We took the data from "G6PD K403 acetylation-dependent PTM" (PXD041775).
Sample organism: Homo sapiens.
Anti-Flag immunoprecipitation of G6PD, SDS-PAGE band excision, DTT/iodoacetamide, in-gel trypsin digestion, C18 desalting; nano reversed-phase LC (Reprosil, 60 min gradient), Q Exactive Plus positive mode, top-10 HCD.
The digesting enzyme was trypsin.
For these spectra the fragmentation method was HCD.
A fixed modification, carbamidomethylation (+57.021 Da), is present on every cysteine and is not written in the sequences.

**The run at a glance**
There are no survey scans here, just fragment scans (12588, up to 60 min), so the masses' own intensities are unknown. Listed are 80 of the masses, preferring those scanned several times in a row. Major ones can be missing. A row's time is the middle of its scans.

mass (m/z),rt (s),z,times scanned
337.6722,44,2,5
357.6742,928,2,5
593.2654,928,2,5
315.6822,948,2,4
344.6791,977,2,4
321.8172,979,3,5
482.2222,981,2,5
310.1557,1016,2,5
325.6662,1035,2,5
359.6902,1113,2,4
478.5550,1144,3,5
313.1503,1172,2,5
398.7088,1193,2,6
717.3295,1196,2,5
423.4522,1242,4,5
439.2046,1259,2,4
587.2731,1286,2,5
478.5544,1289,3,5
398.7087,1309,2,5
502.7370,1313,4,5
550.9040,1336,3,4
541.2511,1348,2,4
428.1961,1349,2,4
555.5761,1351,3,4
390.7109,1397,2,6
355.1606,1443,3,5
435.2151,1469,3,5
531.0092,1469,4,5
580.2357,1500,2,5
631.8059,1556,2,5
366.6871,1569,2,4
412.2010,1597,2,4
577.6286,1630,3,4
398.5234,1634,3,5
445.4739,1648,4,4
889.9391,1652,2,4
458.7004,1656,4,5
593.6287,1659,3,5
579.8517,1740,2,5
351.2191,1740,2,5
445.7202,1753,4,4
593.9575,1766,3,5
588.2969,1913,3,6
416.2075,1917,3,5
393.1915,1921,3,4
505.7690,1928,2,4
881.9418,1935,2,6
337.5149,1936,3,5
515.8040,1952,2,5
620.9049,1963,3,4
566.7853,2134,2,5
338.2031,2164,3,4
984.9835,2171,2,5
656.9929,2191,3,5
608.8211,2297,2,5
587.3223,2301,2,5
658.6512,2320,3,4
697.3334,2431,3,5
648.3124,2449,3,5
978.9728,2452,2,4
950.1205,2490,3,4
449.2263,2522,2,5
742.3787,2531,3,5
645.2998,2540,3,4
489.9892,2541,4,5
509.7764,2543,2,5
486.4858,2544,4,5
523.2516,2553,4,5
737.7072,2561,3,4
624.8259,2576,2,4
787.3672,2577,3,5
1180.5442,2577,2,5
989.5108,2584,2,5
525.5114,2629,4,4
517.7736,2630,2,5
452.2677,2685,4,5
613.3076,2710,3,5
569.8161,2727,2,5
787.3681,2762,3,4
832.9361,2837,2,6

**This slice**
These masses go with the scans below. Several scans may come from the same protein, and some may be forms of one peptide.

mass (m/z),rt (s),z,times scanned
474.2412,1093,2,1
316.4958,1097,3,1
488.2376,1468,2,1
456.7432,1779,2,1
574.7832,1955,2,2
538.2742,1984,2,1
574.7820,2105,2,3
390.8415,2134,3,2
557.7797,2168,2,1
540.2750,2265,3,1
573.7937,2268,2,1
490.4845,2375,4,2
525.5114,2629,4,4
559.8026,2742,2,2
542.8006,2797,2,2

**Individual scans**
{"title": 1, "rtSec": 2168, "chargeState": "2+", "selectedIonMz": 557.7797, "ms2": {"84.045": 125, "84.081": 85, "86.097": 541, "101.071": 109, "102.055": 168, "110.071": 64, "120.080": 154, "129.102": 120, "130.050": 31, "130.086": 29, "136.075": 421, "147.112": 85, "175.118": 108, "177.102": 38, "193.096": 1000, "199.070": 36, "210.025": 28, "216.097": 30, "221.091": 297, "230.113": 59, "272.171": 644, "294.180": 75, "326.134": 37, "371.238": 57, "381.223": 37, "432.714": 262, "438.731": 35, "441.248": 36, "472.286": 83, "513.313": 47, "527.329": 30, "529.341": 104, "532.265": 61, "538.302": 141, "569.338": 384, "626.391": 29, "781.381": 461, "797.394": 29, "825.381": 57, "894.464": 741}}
Likeliest peptide: GYLD[-18.0106]DPTVPR
Match probability: 45%
Other possibilities: GYLDD[-18.0106]PTVPR, probability 45%
The peaks do not settle the modification site.
Protein: Glucose-6-phosphate 1-dehydrogenase (G6PD, P11413)
Matched peaks under the best match:
m/z 86.097: Imm-L/I
m/z 136.075: Imm-Y
m/z 175.118: y1
m/z 193.096: a2
m/z 221.091: b2
m/z 272.171: y2
m/z 326.134: int. LD[-18.0106]D
m/z 371.238: y3
m/z 438.731: y8-H2O++
m/z 472.286: y4
m/z 569.338: y5
m/z 781.381: y7
m/z 825.381: b8-H2O
m/z 894.464: y8

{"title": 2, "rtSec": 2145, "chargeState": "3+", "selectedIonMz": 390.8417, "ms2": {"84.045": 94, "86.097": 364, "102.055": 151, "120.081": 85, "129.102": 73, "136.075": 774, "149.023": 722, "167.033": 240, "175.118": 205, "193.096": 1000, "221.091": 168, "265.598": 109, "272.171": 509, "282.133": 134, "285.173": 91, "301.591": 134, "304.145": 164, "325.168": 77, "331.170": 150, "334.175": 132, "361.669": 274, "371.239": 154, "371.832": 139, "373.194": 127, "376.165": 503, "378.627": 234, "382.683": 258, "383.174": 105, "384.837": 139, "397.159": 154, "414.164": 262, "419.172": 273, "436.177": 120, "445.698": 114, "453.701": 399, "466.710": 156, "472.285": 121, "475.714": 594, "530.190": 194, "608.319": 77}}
Likeliest peptide: GYLDDPTVPR plus a calcium ion in place of two protons (+37.947 Da), site not determined
Match probability: 90%
Protein: Glucose-6-phosphate 1-dehydrogenase (G6PD, P11413)
Matched peaks:
m/z 86.097: Imm-L/I
m/z 136.075: Imm-Y
m/z 175.118: y1
m/z 193.096: a2
m/z 221.091: b2
m/z 272.171: y2
m/z 285.173: y5++
m/z 334.175: b3
m/z 371.239: y3
m/z 371.832: y9+++
m/z 384.837: prec-H2O+++
m/z 419.172: y7++
m/z 466.710: y8-H2O++
m/z 472.285: y4
m/z 475.714: y8++

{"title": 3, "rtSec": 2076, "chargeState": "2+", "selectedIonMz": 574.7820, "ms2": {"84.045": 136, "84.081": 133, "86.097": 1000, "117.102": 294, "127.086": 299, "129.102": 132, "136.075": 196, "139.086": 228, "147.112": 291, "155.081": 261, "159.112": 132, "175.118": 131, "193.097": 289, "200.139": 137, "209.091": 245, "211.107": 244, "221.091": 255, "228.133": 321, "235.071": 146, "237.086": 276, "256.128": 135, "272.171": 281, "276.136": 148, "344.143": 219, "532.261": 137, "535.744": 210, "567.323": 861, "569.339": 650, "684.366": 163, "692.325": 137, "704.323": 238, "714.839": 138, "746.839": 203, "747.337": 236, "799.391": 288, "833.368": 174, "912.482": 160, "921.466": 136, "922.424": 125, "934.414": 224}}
Likeliest peptide: no peptide assigned

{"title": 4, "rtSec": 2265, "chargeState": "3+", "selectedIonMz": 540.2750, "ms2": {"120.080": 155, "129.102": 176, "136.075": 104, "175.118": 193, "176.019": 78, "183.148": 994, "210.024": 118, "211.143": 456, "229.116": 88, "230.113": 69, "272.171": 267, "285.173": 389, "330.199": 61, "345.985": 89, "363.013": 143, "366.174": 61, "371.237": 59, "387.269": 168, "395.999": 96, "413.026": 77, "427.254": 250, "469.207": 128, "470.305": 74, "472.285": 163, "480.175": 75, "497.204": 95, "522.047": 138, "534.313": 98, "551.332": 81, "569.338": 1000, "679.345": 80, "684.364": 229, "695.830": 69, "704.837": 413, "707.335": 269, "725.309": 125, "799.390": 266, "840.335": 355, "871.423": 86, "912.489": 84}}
Against scan 2, the neutral mass is about 448.30 Da heavier. Recurring here: that scan's y1, y2, y3, y4 and y5++.
Likeliest peptide: GEATKGYLDDPTVPR
Match probability: 99%
Protein: Glucose-6-phosphate 1-dehydrogenase (G6PD, P11413)
Matched peaks:
m/z 136.075: Imm-Y
m/z 175.118: y1
m/z 229.116: int. LD
m/z 230.113: a3
m/z 272.171: y2
m/z 285.173: y5++
m/z 371.237: y3
m/z 472.285: y4
m/z 551.332: y5-H2O
m/z 569.338: y5
m/z 684.364: y6
m/z 707.335: b7
m/z 799.390: y7

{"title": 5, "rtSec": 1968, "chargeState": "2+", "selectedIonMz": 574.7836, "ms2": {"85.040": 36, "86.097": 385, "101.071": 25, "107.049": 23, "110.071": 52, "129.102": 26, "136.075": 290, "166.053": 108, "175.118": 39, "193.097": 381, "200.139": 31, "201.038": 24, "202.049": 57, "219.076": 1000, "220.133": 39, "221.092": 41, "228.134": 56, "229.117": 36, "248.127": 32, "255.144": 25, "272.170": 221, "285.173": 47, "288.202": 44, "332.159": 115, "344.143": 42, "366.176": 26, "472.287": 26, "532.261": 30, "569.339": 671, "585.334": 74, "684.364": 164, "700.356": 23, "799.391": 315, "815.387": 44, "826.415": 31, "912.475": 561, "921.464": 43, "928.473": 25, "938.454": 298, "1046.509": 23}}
Likeliest peptide: unknown

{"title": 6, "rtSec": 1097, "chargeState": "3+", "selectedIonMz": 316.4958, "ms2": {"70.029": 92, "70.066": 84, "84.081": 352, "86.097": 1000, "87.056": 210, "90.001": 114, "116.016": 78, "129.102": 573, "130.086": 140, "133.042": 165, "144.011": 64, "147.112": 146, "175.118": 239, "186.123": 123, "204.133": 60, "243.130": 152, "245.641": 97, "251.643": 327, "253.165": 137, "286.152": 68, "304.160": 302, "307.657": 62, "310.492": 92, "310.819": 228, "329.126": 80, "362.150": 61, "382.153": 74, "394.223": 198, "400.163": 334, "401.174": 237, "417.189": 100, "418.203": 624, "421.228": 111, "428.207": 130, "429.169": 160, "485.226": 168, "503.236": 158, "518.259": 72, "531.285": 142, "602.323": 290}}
Likeliest peptide: CGKALNER
Match probability: 99%
Protein: Glucose-6-phosphate 1-dehydrogenase (G6PD, P11413)
Matched peaks:
m/z 84.081: Imm-K-NH3
m/z 86.097: Imm-L/I
m/z 87.056: Imm-N
m/z 133.042: a1
m/z 175.118: y1
m/z 186.123: int. GK
m/z 286.152: y2-H2O
m/z 304.160: y2
m/z 310.492: prec-H2O+++
m/z 310.819: prec-NH3+++
m/z 329.126: b3-NH3
m/z 394.223: y7++
m/z 400.163: b4-NH3
m/z 401.174: y3-NH3
m/z 417.189: b4
m/z 418.203: y3
m/z 531.285: y4
m/z 602.323: y5

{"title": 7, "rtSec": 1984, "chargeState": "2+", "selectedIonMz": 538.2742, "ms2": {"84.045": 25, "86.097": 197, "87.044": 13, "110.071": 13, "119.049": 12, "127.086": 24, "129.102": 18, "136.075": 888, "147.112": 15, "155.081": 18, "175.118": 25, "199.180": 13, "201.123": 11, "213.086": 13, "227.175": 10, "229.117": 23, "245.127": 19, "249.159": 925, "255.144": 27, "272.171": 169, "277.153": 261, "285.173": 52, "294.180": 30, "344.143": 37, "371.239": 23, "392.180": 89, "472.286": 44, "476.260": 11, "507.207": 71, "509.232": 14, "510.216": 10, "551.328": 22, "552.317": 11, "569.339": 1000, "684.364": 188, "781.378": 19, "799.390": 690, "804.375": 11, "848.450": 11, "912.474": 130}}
Compared with scan 4, this peptide measures about 543.27 Da lighter. Shared peaks include scan 4's y1, y2, y3, y4, y5, y5++, y6 and y7.
Likeliest peptide: YLDDPTVPR
Match probability: 99%
Protein: Glucose-6-phosphate 1-dehydrogenase (G6PD, P11413)
Matched peaks:
m/z 86.097: Imm-L/I
m/z 136.075: Imm-Y
m/z 175.118: y1
m/z 201.123: int. TV
m/z 213.086: int. DP
m/z 229.117: int. LD
m/z 249.159: a2
m/z 255.144: y2-NH3
m/z 272.171: y2
m/z 277.153: b2
m/z 285.173: y5++
m/z 344.143: int. LDD
m/z 371.239: y3
m/z 392.180: b3
m/z 472.286: y4
m/z 507.207: b4
m/z 551.328: y5-H2O
m/z 552.317: y5-NH3
m/z 569.339: y5
m/z 684.364: y6
m/z 781.378: y7-H2O
m/z 799.390: y7
m/z 804.375: b7
m/z 912.474: y8

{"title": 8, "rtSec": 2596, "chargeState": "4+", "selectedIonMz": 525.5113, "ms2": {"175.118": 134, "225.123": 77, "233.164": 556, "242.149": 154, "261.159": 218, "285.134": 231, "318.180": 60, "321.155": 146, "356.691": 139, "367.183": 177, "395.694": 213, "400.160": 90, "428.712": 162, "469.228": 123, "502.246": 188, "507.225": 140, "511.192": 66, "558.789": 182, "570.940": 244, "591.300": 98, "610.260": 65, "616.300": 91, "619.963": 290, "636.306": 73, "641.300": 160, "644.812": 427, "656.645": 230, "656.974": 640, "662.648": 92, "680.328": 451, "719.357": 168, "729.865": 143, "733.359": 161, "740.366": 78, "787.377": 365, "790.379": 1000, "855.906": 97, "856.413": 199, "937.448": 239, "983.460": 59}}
Likeliest peptide: LQFHDVAGDIFHQQCKR
Match probability: 99%
Protein: Glucose-6-phosphate 1-dehydrogenase (G6PD, P11413)
Matched peaks:
m/z 175.118: y1
m/z 225.123: b2-NH3
m/z 233.164: int. IF-CO
m/z 242.149: b2
m/z 261.159: int. IF
m/z 285.134: int. FH
m/z 321.155: b5++
m/z 400.160: int. FHD
m/z 428.712: y6++
m/z 502.246: y7++
m/z 558.789: y8++
m/z 570.940: y14+++
m/z 591.300: y4
m/z 616.300: y9++
m/z 619.963: y15+++
m/z 641.300: b5
m/z 644.812: y10++
m/z 662.648: y16+++
m/z 680.328: y11++
m/z 719.357: y5
m/z 729.865: y12++
m/z 740.366: b6
m/z 787.377: y13++
m/z 855.906: y14++
m/z 856.413: y6
m/z 983.460: b9

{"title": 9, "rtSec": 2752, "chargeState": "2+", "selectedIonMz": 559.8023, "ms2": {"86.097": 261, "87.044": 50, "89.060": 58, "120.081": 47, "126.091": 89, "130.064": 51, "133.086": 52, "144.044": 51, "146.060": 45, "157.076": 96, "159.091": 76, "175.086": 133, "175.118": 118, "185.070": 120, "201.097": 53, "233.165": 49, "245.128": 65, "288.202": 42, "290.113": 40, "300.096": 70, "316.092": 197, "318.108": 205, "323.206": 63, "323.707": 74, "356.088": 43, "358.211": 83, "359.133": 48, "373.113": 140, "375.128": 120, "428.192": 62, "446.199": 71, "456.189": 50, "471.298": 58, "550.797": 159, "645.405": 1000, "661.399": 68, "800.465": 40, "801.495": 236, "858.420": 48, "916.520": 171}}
Likeliest peptide: W[+15.9949]DGVPFILR
Match probability: 90%
Protein: Glucose-6-phosphate 1-dehydrogenase (G6PD, P11413)
Matched peaks:
m/z 86.097: Imm-L/I
m/z 120.081: Imm-F
m/z 159.091: Imm-W
m/z 175.086: a1
m/z 175.118: y1
m/z 245.128: int. PF
m/z 288.202: y2
m/z 290.113: a2
m/z 300.096: b2-H2O
m/z 318.108: b2
m/z 323.206: y5++
m/z 358.211: int. PFI
m/z 375.128: b3
m/z 456.189: b4-H2O
m/z 471.298: int. PFIL
m/z 550.797: prec-H2O++
m/z 645.405: y5
m/z 801.495: y7
m/z 916.520: y8

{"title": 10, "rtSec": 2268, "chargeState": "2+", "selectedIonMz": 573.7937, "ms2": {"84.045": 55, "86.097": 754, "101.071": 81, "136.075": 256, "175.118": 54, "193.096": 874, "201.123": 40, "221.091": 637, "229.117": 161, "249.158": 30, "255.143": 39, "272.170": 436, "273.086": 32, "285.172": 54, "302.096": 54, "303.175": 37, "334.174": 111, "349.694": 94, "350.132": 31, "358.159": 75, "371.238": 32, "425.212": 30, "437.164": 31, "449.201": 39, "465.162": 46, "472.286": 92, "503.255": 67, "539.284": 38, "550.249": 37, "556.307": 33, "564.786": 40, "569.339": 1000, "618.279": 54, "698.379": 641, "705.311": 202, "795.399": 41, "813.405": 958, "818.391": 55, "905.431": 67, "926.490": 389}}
Likeliest peptide: not identified

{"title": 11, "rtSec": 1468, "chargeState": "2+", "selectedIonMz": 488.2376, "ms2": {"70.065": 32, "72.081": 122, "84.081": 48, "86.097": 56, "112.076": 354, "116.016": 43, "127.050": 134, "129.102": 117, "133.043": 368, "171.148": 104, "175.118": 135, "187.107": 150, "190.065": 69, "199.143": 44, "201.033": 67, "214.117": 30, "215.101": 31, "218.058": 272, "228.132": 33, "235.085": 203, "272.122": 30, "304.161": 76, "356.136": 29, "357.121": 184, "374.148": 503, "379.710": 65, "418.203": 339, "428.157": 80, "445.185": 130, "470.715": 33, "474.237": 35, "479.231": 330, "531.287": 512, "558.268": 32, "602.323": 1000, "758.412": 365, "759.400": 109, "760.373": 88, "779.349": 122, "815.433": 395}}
Compared with scan 6, this peptide measures about 28.00 Da heavier. Recurring here: scan 6's y1, y2, y3, y4 and y5. Moved by the same mass: that scan's b4 to 445.185.
Likeliest peptide: CGK[+27.9949]ALNER
Match probability: 90%
Protein: Glucose-6-phosphate 1-dehydrogenase (G6PD, P11413)
Matched peaks:
m/z 86.097: Imm-L/I
m/z 133.043: a1
m/z 175.118: y1
m/z 190.065: a2
m/z 214.117: int. GK[+27.9949]
m/z 218.058: b2
m/z 228.132: int. K[+27.9949]A
m/z 304.161: y2
m/z 356.136: b3-H2O
m/z 357.121: b3-NH3
m/z 374.148: b3
m/z 379.710: y6++
m/z 418.203: y3
m/z 428.157: b4-NH3
m/z 445.185: b4
m/z 479.231: prec-H2O++
m/z 531.287: y4
m/z 558.268: b5
m/z 602.323: y5
m/z 758.412: y6
m/z 815.433: y7

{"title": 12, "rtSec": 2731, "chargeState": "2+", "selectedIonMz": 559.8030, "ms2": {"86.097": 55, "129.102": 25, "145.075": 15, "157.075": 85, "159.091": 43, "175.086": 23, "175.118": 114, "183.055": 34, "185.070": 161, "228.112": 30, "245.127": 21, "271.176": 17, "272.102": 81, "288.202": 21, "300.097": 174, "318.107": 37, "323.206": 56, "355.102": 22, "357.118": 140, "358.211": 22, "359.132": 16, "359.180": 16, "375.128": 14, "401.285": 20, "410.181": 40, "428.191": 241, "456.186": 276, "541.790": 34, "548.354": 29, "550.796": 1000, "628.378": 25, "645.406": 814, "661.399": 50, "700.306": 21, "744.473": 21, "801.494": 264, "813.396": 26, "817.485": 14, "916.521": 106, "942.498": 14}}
Same precursor as scan 9 and at about the same time. Recurring here: scan 9's b2, b3, y1, y2, y5, y5++, y7 and y8.
Likeliest peptide: W[+15.9949]DGVPFILR
Match probability: 90%
Protein: Glucose-6-phosphate 1-dehydrogenase (G6PD, P11413)
Matched peaks:
m/z 86.097: Imm-L/I
m/z 159.091: Imm-W
m/z 175.086: a1
m/z 175.118: y1
m/z 245.127: int. PF
m/z 271.176: y2-NH3
m/z 288.202: y2
m/z 300.097: b2-H2O
m/z 318.107: b2
m/z 323.206: y5++
m/z 357.118: b3-H2O
m/z 358.211: int. PFI
m/z 375.128: b3
m/z 401.285: y3
m/z 456.186: b4-H2O
m/z 548.354: y4
m/z 550.796: prec-H2O++
m/z 628.378: y5-NH3
m/z 645.406: y5
m/z 700.306: b6-H2O
m/z 744.473: y6
m/z 801.494: y7
m/z 813.396: b7-H2O
m/z 916.521: y8

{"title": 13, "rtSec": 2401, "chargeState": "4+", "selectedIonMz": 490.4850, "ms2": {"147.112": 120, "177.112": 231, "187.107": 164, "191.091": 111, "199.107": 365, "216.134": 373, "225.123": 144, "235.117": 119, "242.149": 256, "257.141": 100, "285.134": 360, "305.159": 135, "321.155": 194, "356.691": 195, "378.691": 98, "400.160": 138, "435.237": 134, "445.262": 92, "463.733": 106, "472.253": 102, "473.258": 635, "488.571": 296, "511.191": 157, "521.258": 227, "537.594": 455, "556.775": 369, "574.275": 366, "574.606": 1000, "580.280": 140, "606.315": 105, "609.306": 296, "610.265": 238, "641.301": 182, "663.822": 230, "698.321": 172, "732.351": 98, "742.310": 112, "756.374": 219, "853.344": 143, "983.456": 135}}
Likeliest peptide: not identified

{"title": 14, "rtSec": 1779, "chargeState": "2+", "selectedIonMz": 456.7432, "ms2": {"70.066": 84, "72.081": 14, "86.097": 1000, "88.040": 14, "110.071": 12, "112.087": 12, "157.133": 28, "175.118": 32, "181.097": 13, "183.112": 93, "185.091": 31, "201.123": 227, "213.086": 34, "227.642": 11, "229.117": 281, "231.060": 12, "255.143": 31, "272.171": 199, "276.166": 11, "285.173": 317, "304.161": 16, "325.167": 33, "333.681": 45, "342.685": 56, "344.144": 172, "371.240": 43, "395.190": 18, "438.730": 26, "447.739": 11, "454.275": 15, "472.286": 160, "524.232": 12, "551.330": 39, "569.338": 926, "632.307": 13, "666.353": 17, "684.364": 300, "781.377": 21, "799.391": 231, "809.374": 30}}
Against scan 7, this peptide measures about 163.06 Da lighter. Recurring here: that scan's y1, y2, y3, y4, y5, y5++, y6 and y7. Shifted by that mass: that scan's b3 to 229.117 (b2 here), b4 to 344.144 (b3 here).
Likeliest peptide: LDDPTVPR
Match probability: 99%
Protein: Glucose-6-phosphate 1-dehydrogenase (G6PD, P11413)
Matched peaks:
m/z 70.066: Imm-P
m/z 72.081: Imm-V
m/z 86.097: Imm-L/I
m/z 88.040: Imm-D
m/z 112.087: Imm-R-NH3
m/z 175.118: y1
m/z 185.091: int. DP-CO
m/z 201.123: a2
m/z 213.086: int. DP
m/z 227.642: y4-H2O++
m/z 229.117: b2
m/z 231.060: int. DD
m/z 255.143: y2-NH3
m/z 272.171: y2
m/z 276.166: y5-H2O++
m/z 285.173: y5++
m/z 333.681: y6-H2O++
m/z 342.685: y6++
m/z 344.144: b3
m/z 371.240: y3
m/z 447.739: prec-H2O++
m/z 454.275: y4-H2O
m/z 472.286: y4
m/z 524.232: b5-H2O
m/z 551.330: y5-H2O
m/z 569.338: y5
m/z 666.353: y6-H2O
m/z 684.364: y6
m/z 781.377: y7-H2O
m/z 799.391: y7

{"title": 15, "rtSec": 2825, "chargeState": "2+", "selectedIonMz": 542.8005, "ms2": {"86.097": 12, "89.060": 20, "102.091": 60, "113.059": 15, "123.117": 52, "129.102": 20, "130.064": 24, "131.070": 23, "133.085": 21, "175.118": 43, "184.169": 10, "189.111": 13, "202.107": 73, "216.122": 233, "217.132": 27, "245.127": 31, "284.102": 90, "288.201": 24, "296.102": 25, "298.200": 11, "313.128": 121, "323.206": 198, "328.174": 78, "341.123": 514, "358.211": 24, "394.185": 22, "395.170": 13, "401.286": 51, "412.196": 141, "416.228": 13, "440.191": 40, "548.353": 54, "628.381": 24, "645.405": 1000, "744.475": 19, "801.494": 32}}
Compared with scan 9, this peptide measures about 34.00 Da lighter. The peaks in common include that scan's y1, y2, y5, y5++ and y7. Shifted by that mass: that scan's b2 to 284.102, b3 to 341.123.
Likeliest peptide: WD[-18.0106]GVPFILR
Match probability: 85%
Protein: Glucose-6-phosphate 1-dehydrogenase (G6PD, P11413)
Matched peaks:
m/z 86.097: Imm-L/I
m/z 175.118: y1
m/z 217.132: int. PF-CO
m/z 245.127: int. PF
m/z 284.102: b2
m/z 288.201: y2
m/z 313.128: a3
m/z 323.206: y5++
m/z 341.123: b3
m/z 358.211: int. PFI
m/z 401.286: y3
m/z 412.196: a4
m/z 440.191: b4
m/z 548.353: y4
m/z 628.381: y5-NH3
m/z 645.405: y5
m/z 744.475: y6
m/z 801.494: y7

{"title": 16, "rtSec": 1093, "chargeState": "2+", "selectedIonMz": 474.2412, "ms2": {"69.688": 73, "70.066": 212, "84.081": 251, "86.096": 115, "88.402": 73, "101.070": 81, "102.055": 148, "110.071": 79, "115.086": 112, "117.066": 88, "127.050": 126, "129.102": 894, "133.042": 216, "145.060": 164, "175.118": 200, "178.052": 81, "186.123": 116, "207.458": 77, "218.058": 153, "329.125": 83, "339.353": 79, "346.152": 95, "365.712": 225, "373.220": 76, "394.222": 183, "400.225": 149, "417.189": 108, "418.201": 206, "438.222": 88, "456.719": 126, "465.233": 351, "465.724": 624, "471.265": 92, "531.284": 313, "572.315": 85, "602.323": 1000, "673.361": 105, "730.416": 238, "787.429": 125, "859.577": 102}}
The same neutral mass as scan 6, at another charge and at about the same time. Recurring here: scan 6's b4, y1, y3, y4, y5 and y7++.
Likeliest peptide: CGKALNER
Match probability: 99%
Protein: Glucose-6-phosphate 1-dehydrogenase (G6PD, P11413)
Matched peaks:
m/z 84.081: Imm-K-NH3
m/z 86.096: Imm-L/I
m/z 102.055: Imm-E
m/z 133.042: a1
m/z 175.118: y1
m/z 186.123: int. GK
m/z 218.058: b2
m/z 329.125: b3-NH3
m/z 346.152: b3
m/z 365.712: y6++
m/z 394.222: y7++
m/z 417.189: b4
m/z 418.201: y3
m/z 465.233: prec-H2O++
m/z 465.724: prec-NH3++
m/z 531.284: y4
m/z 602.323: y5
m/z 730.416: y6
m/z 787.429: y7

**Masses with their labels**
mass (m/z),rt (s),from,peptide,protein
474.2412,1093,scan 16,CGKALNER,G6PD
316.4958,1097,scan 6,CGKALNER,G6PD
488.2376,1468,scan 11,CGK[+27.9949]ALNER,G6PD
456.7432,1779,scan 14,LDDPTVPR,G6PD
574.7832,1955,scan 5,not assigned,-
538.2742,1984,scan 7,YLDDPTVPR,G6PD
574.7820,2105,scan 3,not assigned,-
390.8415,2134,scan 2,"GYLDDPTVPR and a calcium ion in place of two protons (+37.947 Da), position not fixed by the fragments",G6PD
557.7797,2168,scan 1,GYLD[-18.0106]DPTVPR (site uncertain),G6PD
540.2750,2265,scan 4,GEATKGYLDDPTVPR,G6PD
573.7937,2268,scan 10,not assigned,-
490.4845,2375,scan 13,not assigned,-
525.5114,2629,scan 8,LQFHDVAGDIFHQQCKR,G6PD
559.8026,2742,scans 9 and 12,W[+15.9949]DGVPFILR,G6PD
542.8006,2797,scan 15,WD[-18.0106]GVPFILR,G6PD

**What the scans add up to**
- Scans 1, 2, 4, 6, 7, 8, 9, 11, 12, 14, 15 and 16: 7 peptides of Glucose-6-phosphate 1-dehydrogenase (G6PD, P11413). These scans cover residues 316-330, 349-365 and 371-387 of its 515 residues.